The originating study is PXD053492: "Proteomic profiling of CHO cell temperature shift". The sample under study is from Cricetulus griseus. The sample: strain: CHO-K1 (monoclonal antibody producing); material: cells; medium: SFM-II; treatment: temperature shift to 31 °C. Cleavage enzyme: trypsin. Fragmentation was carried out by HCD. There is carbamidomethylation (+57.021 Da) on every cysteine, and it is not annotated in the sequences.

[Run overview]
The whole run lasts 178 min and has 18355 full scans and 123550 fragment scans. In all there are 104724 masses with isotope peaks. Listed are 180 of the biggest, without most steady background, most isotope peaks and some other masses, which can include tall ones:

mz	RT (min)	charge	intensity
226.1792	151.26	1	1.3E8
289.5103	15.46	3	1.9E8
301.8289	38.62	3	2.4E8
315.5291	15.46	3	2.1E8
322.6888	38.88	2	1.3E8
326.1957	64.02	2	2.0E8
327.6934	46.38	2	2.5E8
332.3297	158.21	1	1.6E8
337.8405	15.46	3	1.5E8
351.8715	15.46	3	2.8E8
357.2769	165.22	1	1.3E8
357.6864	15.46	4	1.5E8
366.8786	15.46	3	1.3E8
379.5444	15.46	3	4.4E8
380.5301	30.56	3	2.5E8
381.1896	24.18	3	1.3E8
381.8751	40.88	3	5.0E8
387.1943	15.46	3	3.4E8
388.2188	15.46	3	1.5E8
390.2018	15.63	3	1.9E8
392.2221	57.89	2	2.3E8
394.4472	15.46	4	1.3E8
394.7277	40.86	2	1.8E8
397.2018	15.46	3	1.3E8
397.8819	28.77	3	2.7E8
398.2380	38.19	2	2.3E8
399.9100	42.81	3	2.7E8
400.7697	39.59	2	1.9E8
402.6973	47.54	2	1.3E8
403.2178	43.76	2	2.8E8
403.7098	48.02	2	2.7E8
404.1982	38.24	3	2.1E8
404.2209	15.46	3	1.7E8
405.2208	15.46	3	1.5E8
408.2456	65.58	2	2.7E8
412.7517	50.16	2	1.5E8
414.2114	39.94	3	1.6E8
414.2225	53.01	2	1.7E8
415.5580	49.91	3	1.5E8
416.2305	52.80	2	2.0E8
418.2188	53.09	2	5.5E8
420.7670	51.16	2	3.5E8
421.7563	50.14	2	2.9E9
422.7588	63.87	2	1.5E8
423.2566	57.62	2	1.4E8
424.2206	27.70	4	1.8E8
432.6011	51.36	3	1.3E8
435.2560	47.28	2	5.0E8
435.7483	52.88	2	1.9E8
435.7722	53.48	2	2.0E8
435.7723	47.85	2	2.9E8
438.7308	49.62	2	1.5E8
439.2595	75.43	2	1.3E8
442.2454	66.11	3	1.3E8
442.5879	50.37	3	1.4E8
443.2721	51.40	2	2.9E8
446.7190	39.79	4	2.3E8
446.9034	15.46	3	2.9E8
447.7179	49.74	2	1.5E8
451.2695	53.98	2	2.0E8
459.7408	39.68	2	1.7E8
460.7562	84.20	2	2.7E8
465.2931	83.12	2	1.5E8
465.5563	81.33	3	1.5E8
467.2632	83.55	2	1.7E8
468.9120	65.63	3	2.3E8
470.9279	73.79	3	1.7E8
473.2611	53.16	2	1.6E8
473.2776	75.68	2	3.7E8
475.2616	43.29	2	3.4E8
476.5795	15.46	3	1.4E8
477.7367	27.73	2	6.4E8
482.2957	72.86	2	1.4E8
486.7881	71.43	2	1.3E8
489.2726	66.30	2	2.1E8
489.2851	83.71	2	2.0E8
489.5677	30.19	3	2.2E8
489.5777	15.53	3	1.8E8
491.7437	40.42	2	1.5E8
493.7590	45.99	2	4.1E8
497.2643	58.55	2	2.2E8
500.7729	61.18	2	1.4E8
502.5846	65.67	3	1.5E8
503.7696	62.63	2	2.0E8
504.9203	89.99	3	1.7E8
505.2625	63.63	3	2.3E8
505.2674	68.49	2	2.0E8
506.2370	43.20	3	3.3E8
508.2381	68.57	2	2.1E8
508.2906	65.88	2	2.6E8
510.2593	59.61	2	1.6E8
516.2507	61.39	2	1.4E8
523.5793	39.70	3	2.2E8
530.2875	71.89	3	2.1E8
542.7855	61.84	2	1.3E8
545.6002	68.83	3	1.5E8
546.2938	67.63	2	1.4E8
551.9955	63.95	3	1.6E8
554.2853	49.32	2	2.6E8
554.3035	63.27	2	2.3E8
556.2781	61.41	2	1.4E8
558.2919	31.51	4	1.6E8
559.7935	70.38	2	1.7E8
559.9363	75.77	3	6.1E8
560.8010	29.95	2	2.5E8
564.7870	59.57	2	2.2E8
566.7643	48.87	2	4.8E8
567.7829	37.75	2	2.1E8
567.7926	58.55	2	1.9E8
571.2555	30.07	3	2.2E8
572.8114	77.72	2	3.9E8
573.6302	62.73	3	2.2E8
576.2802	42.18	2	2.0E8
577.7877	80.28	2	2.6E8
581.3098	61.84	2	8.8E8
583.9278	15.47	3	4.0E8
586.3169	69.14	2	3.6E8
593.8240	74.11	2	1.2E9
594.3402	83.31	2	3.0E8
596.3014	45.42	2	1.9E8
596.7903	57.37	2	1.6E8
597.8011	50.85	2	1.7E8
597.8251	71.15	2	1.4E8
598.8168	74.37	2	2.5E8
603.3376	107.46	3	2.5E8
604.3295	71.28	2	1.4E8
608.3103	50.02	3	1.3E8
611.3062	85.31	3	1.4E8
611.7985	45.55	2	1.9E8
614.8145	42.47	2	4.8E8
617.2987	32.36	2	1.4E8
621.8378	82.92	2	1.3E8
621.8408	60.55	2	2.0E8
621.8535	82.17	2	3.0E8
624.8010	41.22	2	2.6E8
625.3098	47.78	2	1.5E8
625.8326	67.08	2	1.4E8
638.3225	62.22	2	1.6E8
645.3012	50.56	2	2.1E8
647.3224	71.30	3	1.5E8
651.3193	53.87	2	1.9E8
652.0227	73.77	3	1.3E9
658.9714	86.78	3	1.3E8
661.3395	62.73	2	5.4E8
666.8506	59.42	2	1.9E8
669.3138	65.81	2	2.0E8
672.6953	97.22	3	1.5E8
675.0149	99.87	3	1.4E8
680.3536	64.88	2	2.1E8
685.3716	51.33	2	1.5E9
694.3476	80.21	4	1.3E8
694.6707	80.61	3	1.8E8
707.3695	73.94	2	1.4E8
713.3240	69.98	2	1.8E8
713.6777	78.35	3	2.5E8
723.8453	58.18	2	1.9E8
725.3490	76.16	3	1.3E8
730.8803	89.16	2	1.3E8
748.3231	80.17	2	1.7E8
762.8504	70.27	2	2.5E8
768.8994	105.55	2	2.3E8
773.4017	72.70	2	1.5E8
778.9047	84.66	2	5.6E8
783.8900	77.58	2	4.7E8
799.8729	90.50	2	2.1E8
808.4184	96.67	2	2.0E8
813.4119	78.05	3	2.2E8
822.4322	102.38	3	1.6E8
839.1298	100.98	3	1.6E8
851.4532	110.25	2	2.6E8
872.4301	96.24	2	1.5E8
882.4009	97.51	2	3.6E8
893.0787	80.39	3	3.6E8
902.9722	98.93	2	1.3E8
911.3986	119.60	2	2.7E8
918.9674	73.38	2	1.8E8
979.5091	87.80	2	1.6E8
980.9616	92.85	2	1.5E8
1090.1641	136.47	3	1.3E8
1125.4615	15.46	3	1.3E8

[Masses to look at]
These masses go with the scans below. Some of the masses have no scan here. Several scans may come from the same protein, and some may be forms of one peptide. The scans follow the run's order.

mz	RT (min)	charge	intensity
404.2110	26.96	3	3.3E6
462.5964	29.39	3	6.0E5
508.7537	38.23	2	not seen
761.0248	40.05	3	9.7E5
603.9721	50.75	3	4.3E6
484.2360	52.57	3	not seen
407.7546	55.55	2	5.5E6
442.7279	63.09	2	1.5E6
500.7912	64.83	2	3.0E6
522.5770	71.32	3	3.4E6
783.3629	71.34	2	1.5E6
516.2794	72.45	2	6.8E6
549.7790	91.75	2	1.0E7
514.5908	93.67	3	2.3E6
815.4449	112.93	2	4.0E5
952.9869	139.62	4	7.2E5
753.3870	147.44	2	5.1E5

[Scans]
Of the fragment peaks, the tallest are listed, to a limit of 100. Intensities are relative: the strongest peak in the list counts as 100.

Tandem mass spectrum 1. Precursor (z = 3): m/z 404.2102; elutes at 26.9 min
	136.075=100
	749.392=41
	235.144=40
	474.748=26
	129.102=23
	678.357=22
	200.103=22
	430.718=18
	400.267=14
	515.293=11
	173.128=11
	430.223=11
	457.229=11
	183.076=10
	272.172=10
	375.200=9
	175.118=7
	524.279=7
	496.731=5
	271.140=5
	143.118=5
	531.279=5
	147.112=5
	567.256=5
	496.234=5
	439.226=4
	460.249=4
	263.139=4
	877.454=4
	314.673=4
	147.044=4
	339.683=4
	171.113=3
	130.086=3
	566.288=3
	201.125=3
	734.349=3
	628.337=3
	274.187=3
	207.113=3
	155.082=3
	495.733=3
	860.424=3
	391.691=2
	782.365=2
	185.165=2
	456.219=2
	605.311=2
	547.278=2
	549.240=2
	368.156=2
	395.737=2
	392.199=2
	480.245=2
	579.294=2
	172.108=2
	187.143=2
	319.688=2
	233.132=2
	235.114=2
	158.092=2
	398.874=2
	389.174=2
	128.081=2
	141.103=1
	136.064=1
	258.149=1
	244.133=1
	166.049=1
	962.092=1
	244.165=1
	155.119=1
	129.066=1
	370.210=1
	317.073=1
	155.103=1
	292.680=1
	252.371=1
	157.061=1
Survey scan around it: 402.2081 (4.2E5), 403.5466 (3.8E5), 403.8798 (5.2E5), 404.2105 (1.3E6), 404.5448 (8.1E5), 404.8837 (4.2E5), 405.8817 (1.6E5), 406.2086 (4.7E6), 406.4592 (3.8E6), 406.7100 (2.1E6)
Best candidate: YVAQAYDKPR
Confidence: 0.99
Matched peaks: 175.118 y1 +R; 272.172 y2 +P; 400.267 y3 +K; 515.293 y4 +D; 258.149 y4^2; 678.357 y5 +Y; 339.683 y5^2; 749.392 y6 +A; 375.200 y6^2; 877.454 y7 +Q; 439.226 y7^2; 474.748 y8^2 +A; 524.279 y9^2 +V; 263.139 b2 +YV; 158.092 y1-NH3; 860.424 y7-NH3; 430.223 y7-H2O^2; 430.718 y7-NH3^2; 235.144 a2; 143.118 VA-CO internal; 171.113 VA internal; 172.108 AQ-CO internal; 200.103 AQ internal; 271.140 AQA internal; 370.210 VAQA internal; 136.075 imm Y

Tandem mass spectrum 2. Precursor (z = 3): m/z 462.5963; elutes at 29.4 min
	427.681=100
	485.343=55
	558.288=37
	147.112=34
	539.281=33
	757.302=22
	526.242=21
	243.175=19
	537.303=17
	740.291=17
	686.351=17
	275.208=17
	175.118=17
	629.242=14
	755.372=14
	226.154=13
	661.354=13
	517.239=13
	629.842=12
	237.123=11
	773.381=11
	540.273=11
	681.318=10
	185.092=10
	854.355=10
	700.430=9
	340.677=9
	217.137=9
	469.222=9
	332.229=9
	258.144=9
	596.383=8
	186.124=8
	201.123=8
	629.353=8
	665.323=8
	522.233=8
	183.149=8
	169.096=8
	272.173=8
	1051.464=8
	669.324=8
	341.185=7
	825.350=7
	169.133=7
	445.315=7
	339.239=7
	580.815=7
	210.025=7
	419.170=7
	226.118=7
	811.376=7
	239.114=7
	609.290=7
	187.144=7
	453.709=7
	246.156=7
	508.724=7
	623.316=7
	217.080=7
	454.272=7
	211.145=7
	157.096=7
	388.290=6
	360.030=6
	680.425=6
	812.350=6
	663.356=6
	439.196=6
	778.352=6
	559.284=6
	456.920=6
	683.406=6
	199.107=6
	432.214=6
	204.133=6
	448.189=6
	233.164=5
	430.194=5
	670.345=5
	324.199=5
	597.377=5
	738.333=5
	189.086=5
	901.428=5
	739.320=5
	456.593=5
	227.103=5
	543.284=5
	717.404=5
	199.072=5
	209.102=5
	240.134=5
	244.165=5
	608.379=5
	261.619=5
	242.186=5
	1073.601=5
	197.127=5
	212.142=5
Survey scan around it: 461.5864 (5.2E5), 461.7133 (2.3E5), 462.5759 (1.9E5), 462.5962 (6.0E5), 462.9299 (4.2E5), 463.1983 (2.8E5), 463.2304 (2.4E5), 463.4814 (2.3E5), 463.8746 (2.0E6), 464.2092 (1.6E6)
Best candidate: KPSPEFSQPLKK
Confidence: 0.99
Matched peaks: 147.112 y1 +K; 275.208 y2 +K; 388.290 y3 +L; 485.343 y4 +P; 243.175 y4^2; 700.430 y6 +SQ; 1073.601 y9 +PEF; 537.303 y9^2; 580.815 y10^2 +S; 629.353 y11^2 +P; 226.154 b2 +KP; 157.096 b3^2 +S; 539.281 b5 +PE; 686.351 b6 +F; 773.381 b7 +S; 901.428 b8 +Q; 596.383 y5-NH3; 683.406 y6-NH3; 669.324 b6-NH3; 755.372 b7-H2O; 456.593 precursor-H2O^3; 456.920 precursor-NH3^3; 339.239 PLK internal

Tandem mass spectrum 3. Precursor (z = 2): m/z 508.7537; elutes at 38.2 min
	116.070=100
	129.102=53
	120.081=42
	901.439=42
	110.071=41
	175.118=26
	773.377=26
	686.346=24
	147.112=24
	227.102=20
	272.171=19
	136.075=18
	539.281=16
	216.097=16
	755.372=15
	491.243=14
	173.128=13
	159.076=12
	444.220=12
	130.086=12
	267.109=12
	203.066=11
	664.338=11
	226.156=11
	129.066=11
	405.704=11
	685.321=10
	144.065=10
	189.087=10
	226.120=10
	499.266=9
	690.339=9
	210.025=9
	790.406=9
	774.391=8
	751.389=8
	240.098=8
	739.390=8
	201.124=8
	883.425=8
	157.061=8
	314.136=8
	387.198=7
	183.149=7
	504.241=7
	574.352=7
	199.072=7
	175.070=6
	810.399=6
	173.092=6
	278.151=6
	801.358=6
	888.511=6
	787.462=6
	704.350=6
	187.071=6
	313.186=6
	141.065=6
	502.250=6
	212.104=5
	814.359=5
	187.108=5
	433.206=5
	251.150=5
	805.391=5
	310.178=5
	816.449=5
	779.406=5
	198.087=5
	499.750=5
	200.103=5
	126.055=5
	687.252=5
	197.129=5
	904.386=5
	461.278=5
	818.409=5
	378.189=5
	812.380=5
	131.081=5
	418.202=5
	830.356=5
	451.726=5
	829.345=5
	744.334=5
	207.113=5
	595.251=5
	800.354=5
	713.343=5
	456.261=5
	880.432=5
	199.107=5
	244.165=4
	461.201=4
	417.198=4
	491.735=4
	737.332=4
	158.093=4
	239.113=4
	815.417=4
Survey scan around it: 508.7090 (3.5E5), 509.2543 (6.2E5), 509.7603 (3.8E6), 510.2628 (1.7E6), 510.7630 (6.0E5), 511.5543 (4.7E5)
Against scan 2, this peptide measures about 369.27 Da lighter. Shared peaks include scan 2's b2, b5, b6, b7 and b8. Moved by the same mass: scan 2's y4 to 116.070 (y1 here).
Best candidate: KPSPEFSQP
Confidence: 0.99
Matched peaks: 116.070 y1 +P; 226.156 b2 +KP; 313.186 b3 +S; 539.281 b5 +PE; 686.346 b6 +F; 773.377 b7 +S; 387.198 b7^2; 901.439 b8 +Q; 226.120 y2-H2O; 227.102 y2-NH3; 314.136 y3-NH3; 461.201 y4-NH3; 755.372 b7-H2O; 378.189 b7-H2O^2; 883.425 b8-H2O; 499.750 precursor-H2O^2; 120.081 imm F

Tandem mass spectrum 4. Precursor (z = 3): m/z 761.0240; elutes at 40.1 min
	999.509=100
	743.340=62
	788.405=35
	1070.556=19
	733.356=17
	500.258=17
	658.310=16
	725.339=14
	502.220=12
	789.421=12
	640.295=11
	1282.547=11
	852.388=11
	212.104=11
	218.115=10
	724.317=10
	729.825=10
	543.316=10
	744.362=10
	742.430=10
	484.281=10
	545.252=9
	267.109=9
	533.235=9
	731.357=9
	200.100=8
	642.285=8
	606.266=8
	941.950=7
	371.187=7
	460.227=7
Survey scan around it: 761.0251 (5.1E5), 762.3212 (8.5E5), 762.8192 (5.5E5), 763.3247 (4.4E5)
Best candidate: EHASIDAQSGSQAPNPSTATSPK
Confidence: 0.90
Matched peaks: 788.405 y8; 999.509 y10 +PN; 500.258 y10^2; 1070.556 y11 +A; 267.109 b2 +EH; 724.317 b7; 852.388 b8 +Q; 606.266 b12^2; 1282.547 b13 +A; 533.235 b11-H2O^2; 212.104 PN internal; 545.252 PSTATS internal

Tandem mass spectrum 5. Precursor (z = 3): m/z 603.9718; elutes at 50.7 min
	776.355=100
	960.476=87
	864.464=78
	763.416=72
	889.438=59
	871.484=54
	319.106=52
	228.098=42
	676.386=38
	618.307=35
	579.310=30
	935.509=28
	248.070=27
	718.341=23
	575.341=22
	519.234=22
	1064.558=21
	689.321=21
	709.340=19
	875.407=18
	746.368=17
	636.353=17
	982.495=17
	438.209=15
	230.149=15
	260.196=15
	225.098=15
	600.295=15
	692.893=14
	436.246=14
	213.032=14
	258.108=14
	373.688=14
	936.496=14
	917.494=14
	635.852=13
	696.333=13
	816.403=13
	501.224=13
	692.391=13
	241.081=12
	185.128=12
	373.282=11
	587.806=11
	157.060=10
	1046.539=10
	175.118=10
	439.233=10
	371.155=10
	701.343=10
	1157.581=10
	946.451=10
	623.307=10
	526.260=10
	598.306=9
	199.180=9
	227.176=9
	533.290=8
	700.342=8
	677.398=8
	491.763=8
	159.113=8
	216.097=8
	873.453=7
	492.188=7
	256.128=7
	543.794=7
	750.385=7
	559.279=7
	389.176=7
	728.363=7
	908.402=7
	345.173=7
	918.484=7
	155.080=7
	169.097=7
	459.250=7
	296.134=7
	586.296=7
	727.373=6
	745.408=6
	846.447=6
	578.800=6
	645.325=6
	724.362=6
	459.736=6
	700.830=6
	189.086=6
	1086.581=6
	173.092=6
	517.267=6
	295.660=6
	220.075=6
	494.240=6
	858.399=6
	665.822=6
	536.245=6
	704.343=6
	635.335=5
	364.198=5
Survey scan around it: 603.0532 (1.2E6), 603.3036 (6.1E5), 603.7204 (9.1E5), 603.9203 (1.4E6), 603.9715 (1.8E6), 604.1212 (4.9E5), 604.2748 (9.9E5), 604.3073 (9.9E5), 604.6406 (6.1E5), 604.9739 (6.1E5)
Best candidate: TKDSSVQEATSTSDILK
Confidence: 0.99
Matched peaks: 260.196 y2 +LK; 373.282 y3 +I; 575.341 y5 +SD; 676.386 y6 +T; 763.416 y7 +S; 864.464 y8 +T; 935.509 y9 +A; 1064.558 y10 +E; 230.149 b2 +TK; 345.173 b3 +D; 173.092 b3^2; 519.234 b5 +SS; 618.307 b6 +V; 746.368 b7 +Q; 373.688 b7^2; 875.407 b8 +E; 438.209 b8^2; 946.451 b9 +A; 745.408 y7-H2O; 846.447 y8-H2O; 917.494 y9-H2O; 918.484 y9-NH3; 459.250 y9-H2O^2; 459.736 y9-NH3^2; 1046.539 y10-H2O; 587.806 y11-H2O^2; 724.362 y14-H2O^2; 501.224 b5-H2O; 600.295 b6-H2O; 728.363 b7-H2O; 858.399 b8-NH3; 598.306 precursor-NH3^3
Another precursor seems to contribute: TTVHQEPDGKPASSPVILASQPIQKEEK, charge 5, m/z 603.72; its peaks: 439.233 b4; 533.290 y4; 696.333 b6; 871.484 y7; 1086.581 y9

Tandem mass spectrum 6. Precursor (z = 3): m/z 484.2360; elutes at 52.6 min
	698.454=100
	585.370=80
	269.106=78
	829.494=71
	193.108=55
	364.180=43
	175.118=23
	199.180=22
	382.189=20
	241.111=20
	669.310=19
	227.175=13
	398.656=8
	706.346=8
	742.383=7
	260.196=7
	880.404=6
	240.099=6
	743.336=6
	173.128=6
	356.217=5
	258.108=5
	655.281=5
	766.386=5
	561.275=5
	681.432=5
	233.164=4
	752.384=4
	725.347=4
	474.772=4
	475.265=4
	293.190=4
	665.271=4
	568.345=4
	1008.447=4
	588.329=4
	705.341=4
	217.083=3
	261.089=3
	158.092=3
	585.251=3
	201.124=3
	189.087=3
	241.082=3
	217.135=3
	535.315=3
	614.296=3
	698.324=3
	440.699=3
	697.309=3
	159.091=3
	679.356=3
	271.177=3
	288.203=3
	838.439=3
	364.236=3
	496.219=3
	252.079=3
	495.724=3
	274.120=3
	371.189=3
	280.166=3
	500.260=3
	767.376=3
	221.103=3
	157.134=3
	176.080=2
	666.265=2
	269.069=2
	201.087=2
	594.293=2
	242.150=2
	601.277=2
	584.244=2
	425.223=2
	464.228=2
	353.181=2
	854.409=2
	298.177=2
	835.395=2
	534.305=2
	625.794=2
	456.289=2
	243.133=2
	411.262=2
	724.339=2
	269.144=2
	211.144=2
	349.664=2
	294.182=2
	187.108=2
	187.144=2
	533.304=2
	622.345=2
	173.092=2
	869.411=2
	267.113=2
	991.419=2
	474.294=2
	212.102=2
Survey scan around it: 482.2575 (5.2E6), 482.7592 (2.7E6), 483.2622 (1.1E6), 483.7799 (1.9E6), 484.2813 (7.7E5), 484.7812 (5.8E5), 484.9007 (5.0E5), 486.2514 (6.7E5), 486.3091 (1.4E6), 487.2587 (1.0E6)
Best candidate: ISELQHEEFYR
Confidence: 0.90
Matched peaks: 175.118 y1 +R; 243.133 y3^2 +FY; 614.296 y4 +E; 743.336 y5 +E; 880.404 y6 +H; 440.699 y6^2; 1008.447 y7 +Q; 561.275 y8^2 +L; 625.794 y9^2 +E; 669.310 y10^2 +S; 201.124 b2 +IS; 158.092 y1-NH3; 991.419 y7-NH3; 495.724 y7-H2O^2; 496.219 y7-NH3^2; 173.128 a2

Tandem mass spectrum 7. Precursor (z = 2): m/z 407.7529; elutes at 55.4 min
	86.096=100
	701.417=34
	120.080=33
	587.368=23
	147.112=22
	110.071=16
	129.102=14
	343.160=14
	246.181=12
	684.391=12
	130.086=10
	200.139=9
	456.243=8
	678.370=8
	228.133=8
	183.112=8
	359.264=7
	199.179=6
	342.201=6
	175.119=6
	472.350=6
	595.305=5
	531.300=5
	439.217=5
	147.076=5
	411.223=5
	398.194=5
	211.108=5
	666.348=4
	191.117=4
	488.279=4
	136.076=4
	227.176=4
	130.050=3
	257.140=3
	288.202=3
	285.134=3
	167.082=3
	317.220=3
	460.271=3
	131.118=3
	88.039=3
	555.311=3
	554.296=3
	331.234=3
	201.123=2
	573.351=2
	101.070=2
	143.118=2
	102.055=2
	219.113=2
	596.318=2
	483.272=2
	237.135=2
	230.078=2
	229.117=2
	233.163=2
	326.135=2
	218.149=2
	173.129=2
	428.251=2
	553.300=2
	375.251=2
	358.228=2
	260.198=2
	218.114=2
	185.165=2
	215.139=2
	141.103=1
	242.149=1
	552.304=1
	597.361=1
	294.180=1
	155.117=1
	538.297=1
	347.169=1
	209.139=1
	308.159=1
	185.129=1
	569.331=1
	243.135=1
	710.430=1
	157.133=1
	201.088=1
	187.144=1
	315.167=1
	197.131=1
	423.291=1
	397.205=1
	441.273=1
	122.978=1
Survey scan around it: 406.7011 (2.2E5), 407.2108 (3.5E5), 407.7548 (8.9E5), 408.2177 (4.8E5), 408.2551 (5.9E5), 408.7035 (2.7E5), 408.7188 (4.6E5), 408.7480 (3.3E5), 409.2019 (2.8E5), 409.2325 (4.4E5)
Best candidate: LNDLLVK
Confidence: 0.99
Matched peaks: 147.112 y1 +K; 246.181 y2 +V; 359.264 y3 +L; 472.350 y4 +L; 701.417 y6 +ND; 228.133 b2 +LN; 343.160 b3 +D; 456.243 b4 +L; 569.331 b5 +L; 129.102 y1-H2O; 130.086 y1-NH3; 684.391 y6-NH3; 211.108 b2-NH3; 326.135 b3-NH3; 439.217 b4-NH3; 552.304 b5-NH3; 200.139 a2; 315.167 a3; 428.251 a4; 199.179 LL-CO internal; 201.123 DL-CO internal; 227.176 LL internal; 229.117 DL internal; 230.078 ND internal; 342.201 DLL internal; 441.273 DLLV internal; 86.096 imm L/I; 88.039 imm D

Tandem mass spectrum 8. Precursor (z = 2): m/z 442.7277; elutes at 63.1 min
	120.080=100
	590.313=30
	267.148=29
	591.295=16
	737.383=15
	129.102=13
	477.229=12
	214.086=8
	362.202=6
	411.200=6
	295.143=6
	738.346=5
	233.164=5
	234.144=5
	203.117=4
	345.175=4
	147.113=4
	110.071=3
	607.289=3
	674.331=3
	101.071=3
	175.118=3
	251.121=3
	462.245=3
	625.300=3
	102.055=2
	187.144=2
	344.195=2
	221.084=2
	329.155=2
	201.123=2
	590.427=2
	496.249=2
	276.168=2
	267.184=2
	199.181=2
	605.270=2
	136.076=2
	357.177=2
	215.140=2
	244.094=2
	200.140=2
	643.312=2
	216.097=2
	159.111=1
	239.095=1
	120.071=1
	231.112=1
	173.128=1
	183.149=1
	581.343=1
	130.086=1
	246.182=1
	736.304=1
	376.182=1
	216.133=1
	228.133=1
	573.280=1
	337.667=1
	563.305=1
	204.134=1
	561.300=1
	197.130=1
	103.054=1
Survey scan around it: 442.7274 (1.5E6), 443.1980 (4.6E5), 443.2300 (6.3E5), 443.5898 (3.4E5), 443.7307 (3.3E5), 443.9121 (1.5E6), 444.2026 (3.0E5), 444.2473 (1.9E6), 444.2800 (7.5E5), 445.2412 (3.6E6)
Best candidate: FFLDQSK
Confidence: 0.99
Matched peaks: 147.113 y1 +K; 234.144 y2 +S; 362.202 y3 +Q; 477.229 y4 +D; 590.313 y5 +L; 737.383 y6 +F; 295.143 b2 +FF; 738.346 b6; 129.102 y1-H2O; 130.086 y1-NH3; 216.133 y2-H2O; 344.195 y3-H2O; 345.175 y3-NH3; 267.148 a2; 216.097 QS internal; 244.094 DQ internal; 357.177 LDQ internal; 101.071 imm Q; 120.080 imm F

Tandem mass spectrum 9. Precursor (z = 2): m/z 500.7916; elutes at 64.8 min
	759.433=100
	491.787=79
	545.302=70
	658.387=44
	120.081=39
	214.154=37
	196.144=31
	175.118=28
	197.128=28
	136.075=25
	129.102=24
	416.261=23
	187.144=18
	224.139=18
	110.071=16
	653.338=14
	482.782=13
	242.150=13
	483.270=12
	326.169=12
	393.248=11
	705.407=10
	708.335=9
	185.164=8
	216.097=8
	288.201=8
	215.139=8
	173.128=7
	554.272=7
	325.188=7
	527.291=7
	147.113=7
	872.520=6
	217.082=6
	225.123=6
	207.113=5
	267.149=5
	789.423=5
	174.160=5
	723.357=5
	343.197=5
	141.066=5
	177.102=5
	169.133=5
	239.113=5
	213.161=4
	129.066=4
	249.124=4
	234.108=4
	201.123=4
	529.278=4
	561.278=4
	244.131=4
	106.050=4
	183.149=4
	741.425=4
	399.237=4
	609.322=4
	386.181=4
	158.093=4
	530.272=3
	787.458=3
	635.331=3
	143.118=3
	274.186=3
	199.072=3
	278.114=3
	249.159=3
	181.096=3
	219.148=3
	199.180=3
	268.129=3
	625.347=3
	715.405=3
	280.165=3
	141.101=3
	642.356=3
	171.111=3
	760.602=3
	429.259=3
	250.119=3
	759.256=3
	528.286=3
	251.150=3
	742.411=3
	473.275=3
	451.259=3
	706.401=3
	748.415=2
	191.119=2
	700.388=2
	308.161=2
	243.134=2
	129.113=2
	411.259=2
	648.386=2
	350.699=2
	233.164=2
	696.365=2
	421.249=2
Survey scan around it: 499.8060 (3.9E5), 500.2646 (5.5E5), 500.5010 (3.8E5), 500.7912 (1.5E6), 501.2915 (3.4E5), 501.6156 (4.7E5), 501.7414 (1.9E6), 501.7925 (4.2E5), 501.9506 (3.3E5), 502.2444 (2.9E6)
Best candidate: QLTLEQLR
Confidence: 0.99
Matched peaks: 175.118 y1 +R; 288.201 y2 +L; 416.261 y3 +Q; 545.302 y4 +E; 658.387 y5 +L; 759.433 y6 +T; 872.520 y7 +L; 242.150 b2 +QL; 343.197 b3 +T; 158.093 y1-NH3; 399.237 y3-NH3; 527.291 y4-H2O; 741.425 y6-H2O; 742.411 y6-NH3; 224.139 b2-H2O; 225.123 b2-NH3; 325.188 b3-H2O; 326.169 b3-NH3; 214.154 a2; 491.787 precursor-H2O^2; 187.144 LT-CO internal; 197.128 LT-H2O internal; 215.139 LT internal; 243.134 LE internal; 129.113 imm R

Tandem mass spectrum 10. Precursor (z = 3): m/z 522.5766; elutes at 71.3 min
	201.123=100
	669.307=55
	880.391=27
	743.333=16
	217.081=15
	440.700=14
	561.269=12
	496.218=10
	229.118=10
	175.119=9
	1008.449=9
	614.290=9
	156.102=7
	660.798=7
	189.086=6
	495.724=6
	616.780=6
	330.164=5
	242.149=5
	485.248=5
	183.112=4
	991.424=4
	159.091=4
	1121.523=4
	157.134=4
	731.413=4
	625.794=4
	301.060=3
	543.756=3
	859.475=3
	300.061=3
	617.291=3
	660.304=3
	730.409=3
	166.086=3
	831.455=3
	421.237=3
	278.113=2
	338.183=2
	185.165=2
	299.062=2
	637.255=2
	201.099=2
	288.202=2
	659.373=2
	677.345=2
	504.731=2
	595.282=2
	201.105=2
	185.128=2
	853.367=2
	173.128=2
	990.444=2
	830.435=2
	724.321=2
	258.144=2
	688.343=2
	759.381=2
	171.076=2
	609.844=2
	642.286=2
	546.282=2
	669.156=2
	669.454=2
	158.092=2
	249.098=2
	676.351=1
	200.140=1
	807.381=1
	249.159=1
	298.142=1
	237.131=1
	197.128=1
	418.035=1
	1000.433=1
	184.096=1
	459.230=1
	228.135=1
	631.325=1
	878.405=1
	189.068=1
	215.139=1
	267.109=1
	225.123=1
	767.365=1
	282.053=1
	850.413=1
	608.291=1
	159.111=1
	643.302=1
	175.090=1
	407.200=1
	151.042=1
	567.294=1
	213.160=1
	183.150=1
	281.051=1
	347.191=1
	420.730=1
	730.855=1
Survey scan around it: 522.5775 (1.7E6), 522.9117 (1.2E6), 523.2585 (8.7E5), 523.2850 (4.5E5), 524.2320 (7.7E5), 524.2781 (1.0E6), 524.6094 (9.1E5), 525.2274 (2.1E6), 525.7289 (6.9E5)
Against scan 6, the neutral mass is about 115.02 Da heavier. The peaks in common include that scan's y4, y5, y6, y6^2, y7, y8^2, y9^2 and y10^2.
Best candidate: DISELQHEEFYR
Confidence: 0.99
Matched peaks: 175.119 y1 +R; 338.183 y2 +Y; 485.248 y3 +F; 614.290 y4 +E; 743.333 y5 +E; 880.391 y6 +H; 440.700 y6^2; 1008.449 y7 +Q; 504.731 y7^2; 1121.523 y8 +L; 561.269 y8^2; 625.794 y9^2 +E; 669.307 y10^2 +S; 229.118 b2 +DI; 158.092 y1-NH3; 990.444 y7-H2O; 991.424 y7-NH3; 495.724 y7-H2O^2; 496.218 y7-NH3^2; 616.780 y9-H2O^2; 660.304 y10-H2O^2; 660.798 y10-NH3^2; 298.142 b3-H2O; 201.123 a2; 189.086 SE-CO internal; 217.081 SE internal; 242.149 LQ internal; 249.098 HE-H2O internal; 267.109 HE internal; 330.164 ISE internal

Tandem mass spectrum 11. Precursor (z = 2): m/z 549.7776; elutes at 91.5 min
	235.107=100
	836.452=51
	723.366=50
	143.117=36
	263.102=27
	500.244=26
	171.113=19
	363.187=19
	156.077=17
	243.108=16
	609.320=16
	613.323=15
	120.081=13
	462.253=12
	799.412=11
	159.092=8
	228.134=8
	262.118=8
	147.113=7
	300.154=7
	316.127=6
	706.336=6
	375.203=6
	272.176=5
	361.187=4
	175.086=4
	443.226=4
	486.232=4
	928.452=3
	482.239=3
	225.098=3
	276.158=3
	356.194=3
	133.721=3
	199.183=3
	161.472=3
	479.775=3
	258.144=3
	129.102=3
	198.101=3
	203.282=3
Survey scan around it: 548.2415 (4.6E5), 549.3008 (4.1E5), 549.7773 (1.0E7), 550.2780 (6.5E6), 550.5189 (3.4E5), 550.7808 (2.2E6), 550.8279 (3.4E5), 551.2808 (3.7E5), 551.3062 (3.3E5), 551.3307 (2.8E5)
Best candidate: DFINFVSEK
Confidence: 0.99
Matched peaks: 147.113 y1 +K; 276.158 y2 +E; 363.187 y3 +S; 462.253 y4 +V; 609.320 y5 +F; 723.366 y6 +N; 836.452 y7 +I; 263.102 b2 +DF; 129.102 y1-H2O; 258.144 y2-H2O; 706.336 y6-NH3; 235.107 a2; 228.134 IN internal; 262.118 NF internal; 361.187 NFV internal; 375.203 FIN internal; 120.081 imm F

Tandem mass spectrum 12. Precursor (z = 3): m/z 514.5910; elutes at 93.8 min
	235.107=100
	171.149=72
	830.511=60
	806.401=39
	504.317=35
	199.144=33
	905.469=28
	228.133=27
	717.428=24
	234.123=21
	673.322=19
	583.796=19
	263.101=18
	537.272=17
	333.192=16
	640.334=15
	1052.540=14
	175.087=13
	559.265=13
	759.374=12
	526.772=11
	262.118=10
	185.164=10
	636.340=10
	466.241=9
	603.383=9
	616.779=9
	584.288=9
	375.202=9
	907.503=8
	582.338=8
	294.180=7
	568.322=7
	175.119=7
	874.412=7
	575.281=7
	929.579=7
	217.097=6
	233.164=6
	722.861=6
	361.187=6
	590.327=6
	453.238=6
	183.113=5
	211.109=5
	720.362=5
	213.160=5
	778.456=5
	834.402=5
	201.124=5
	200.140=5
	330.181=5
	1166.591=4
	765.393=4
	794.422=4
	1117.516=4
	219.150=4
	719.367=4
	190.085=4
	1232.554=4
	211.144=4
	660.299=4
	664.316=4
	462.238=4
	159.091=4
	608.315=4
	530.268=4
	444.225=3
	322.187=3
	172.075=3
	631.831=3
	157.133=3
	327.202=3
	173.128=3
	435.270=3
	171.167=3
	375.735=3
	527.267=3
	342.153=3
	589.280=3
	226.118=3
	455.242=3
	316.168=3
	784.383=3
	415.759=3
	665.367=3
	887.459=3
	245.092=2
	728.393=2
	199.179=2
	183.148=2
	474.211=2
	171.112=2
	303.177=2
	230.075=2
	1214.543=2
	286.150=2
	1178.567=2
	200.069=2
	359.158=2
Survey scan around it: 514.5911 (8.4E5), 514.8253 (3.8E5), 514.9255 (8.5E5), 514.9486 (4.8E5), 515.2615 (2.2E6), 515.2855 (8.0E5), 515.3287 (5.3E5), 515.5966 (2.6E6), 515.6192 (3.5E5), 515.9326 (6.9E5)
Relative to scan 11, this peptide measures about 443.21 Da heavier. The peaks in common include scan 11's b2. Shifted by that mass: scan 11's y1 to 590.327 (y4 here), y2 to 719.367 (y5 here), y3 to 806.401 (y6 here), y4 to 905.469 (y7 here), y5 to 1052.540 (y8 here).
Best candidate: DFINFVSEKEWK
Confidence: 0.99
Matched peaks: 333.192 y2 +WK; 462.238 y3 +E; 590.327 y4 +K; 719.367 y5 +E; 806.401 y6 +S; 905.469 y7 +V; 453.238 y7^2; 1052.540 y8 +F; 526.772 y8^2; 1166.591 y9 +N; 583.796 y9^2; 640.334 y10^2 +I; 263.101 b2 +DF; 316.168 y2-NH3; 444.225 y3-H2O; 887.459 y7-H2O; 575.281 y9-NH3^2; 245.092 b2-H2O; 235.107 a2; 361.187 NFV internal; 375.202 FIN internal; 159.091 imm W
Another precursor seems to contribute: VVINVPIFK, charge 2, m/z 514.83; its peaks: 199.144 b2; 294.180 y2; 504.317 y4; 603.383 y5; 717.428 y6; 830.511 y7; 929.579 y8

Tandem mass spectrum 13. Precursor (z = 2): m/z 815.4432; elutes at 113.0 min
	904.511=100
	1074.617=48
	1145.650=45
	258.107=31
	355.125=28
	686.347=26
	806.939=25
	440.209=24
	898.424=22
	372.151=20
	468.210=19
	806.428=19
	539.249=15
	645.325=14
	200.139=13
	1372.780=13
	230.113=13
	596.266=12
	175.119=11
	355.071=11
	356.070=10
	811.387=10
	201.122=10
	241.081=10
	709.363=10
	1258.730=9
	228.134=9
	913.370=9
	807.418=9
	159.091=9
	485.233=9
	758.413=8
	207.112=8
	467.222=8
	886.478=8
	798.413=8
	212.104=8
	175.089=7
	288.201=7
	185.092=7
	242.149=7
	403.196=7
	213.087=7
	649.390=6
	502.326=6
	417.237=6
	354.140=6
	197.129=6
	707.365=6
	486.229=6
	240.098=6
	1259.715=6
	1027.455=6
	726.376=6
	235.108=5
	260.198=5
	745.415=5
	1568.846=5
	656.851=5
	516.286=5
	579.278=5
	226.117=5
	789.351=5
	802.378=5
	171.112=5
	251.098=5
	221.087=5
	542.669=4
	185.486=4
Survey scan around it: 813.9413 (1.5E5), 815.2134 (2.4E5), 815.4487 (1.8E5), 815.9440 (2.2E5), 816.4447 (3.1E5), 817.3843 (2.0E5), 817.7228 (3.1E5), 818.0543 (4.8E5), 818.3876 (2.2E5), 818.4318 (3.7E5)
Best candidate: QENIAGIPSAFLELK
Confidence: 0.99
Matched peaks: 260.198 y2 +LK; 502.326 y4 +LE; 649.390 y5 +F; 904.511 y8 +PSA; 1074.617 y10 +GI; 1145.650 y11 +A; 1258.730 y12 +I; 1372.780 y13 +N; 258.107 b2 +QE; 372.151 b3 +N; 485.233 b4 +I; 726.376 b7 +AGI; 240.098 b2-H2O; 241.081 b2-NH3; 354.140 b3-H2O; 355.125 b3-NH3; 467.222 b4-H2O; 468.210 b4-NH3; 539.249 b5-NH3; 596.266 b6-NH3; 230.113 a2; 171.112 GI internal; 185.092 PS internal; 200.139 NI-CO internal; 228.134 NI internal; 242.149 IAG internal; 403.196 PSAF internal; 645.325 PSAFLE internal

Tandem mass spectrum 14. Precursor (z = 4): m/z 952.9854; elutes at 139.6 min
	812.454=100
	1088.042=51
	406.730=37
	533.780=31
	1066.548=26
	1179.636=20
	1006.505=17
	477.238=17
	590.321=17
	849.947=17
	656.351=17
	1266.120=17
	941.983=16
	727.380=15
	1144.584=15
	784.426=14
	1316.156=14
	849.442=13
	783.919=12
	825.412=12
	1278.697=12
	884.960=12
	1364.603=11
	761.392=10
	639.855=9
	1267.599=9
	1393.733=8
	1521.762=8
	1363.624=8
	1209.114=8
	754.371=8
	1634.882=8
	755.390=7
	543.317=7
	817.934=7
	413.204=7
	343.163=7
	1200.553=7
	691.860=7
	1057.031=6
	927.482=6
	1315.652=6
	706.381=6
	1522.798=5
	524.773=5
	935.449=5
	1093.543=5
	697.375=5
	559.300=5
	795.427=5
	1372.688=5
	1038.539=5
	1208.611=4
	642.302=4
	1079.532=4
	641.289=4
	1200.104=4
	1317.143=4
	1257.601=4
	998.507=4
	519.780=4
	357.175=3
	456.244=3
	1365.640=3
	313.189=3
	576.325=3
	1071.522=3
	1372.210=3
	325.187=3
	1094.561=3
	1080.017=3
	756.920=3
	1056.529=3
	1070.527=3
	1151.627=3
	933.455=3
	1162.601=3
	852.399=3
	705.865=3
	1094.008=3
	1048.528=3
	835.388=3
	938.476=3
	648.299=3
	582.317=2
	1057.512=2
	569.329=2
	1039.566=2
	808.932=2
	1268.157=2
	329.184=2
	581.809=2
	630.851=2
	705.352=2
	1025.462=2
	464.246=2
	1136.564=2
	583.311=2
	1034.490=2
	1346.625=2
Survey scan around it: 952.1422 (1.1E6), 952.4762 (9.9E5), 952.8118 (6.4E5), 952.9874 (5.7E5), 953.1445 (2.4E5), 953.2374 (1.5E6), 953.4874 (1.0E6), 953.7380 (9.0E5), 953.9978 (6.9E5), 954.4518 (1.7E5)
Best candidate: EREPELAQLLVDQIYENAMIAAGLVDDPRPMVGR
Confidence: 0.99
Matched peaks: 559.300 y5; 812.454 y7 +PR; 406.730 y7^2; 927.482 y8 +D; 464.246 y8^2; 656.351 y12^2; 691.860 y13^2 +A; 727.380 y14^2 +A; 783.919 y15^2 +I; 849.442 y16^2 +M; 884.960 y17^2 +A; 941.983 y18^2 +N; 1006.505 y19^2 +E; 1088.042 y20^2 +Y; 1144.584 y21^2 +I; 1208.611 y22^2 +Q; 1266.120 y23^2 +D; 1315.652 y24^2 +V; 1372.210 y25^2 +L; 641.289 b5; 754.371 b6 +L; 825.412 b7 +A; 413.204 b7^2; 477.238 b8^2 +Q; 1066.548 b9 +L; 533.780 b9^2; 1179.636 b10 +L; 590.321 b10^2; 1278.697 b11 +V; 639.855 b11^2; 1393.733 b12 +D; 697.375 b12^2; 761.392 b13^2 +Q; 1634.882 b14 +I; 817.934 b14^2; 1056.529 b18^2; 795.427 y7-NH3; 1079.532 y20-NH3^2; 1200.104 y22-NH3^2; 1257.601 y23-NH3^2; 935.449 b8-H2O; 1048.528 b9-H2O; 524.773 b9-H2O^2; 1162.601 b10-NH3; 581.809 b10-NH3^2; 630.851 b11-H2O^2; 808.932 b14-H2O^2; 313.189 LAQ internal; 343.163 VDQ internal; 357.175 DQI internal; 456.244 LVDQ internal; 784.426 y15^2 iso1; 849.947 y16^2 iso1; 1057.031 b18^2 iso1; 1209.114 y22^2 iso1; 1316.156 y24^2 iso1

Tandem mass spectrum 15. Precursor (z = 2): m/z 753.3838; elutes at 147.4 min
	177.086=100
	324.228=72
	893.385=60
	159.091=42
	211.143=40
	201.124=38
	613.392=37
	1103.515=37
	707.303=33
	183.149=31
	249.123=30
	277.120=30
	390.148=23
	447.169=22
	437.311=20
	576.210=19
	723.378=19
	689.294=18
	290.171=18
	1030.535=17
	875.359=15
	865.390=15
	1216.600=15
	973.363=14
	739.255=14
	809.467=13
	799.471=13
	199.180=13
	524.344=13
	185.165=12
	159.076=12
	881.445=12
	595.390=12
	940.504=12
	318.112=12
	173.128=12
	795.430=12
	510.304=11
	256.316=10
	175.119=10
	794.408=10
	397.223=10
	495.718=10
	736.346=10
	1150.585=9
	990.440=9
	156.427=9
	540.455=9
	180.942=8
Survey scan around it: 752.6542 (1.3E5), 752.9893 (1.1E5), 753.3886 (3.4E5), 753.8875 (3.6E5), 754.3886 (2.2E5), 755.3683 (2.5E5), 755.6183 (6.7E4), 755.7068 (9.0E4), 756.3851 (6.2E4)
Best candidate: EFMGELWPLLLSA
Confidence: 0.99
Matched peaks: 177.086 y2 +SA; 290.171 y3 +L; 613.392 y6 +PLL; 799.471 y7 +W; 277.120 b2 +EF; 707.303 b6; 893.385 b7 +W; 990.440 b8 +P; 1103.515 b9 +L; 1216.600 b10 +L; 159.076 y2-H2O; 595.390 y6-H2O; 390.148 b3-H2O; 447.169 b4-H2O; 576.210 b5-H2O; 689.294 b6-H2O; 249.123 a2; 865.390 a7; 173.128 LS-CO internal; 183.149 PL-CO internal; 201.124 LS internal; 211.143 PL internal; 318.112 MGE internal; 324.228 PLL internal; 397.223 LWP internal; 437.311 PLLL internal; 510.304 LWPL internal; 524.344 PLLLS internal; 159.091 imm W

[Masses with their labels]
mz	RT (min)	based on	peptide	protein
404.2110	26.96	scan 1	YVAQAYDKPR	Trap1
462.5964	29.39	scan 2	KPSPEFSQPLKK	Tmx1
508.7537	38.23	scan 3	KPSPEFSQP	Tmx1
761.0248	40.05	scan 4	EHASIDAQSGSQAPNPSTATSPK	Sirt2
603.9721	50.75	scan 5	TKDSSVQEATSTSDILK	Srrm1
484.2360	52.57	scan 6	ISELQHEEFYR	Trap1
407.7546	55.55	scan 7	LNDLLVK	Trap1
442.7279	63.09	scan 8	FFLDQSK	Trap1
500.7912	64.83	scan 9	QLTLEQLR	Ccdc6
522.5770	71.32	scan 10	DISELQHEEFYR	Trap1
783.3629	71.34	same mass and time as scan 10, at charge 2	DISELQHEEFYR	Trap1
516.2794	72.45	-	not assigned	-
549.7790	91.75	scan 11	DFINFVSEK	Tmx1
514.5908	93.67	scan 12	DFINFVSEKEWK	Tmx1
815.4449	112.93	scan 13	QENIAGIPSAFLELK	Srrm1
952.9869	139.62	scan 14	EREPELAQLLVDQIYENAMIAAGLVDDPRPMVGR	Trap1
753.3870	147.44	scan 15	EFMGELWPLLLSA	Srrm1

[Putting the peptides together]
- Scans 1, 6, 7, 8, 10 and 14: 6 peptides of Heat shock protein 75 kDa, mitochondrial (Trap1, G3I027). These scans cover residues 307-328, 427-433 and 661-701 of its 706 residues.
- Scans 2, 3, 11 and 12: 4 peptides of Thioredoxin-related transmembrane protein 1 (Tmx1, G3ILB1). These scans cover residues 122-133 and 221-232 of its 278 residues.
- Scans 5, 13 and 15: 3 peptides of Serine/arginine repetitive matrix protein 1 (Srrm1, A0A8C2M3Y0). These scans cover residues 95-122 and 225-241 of its 934 residues.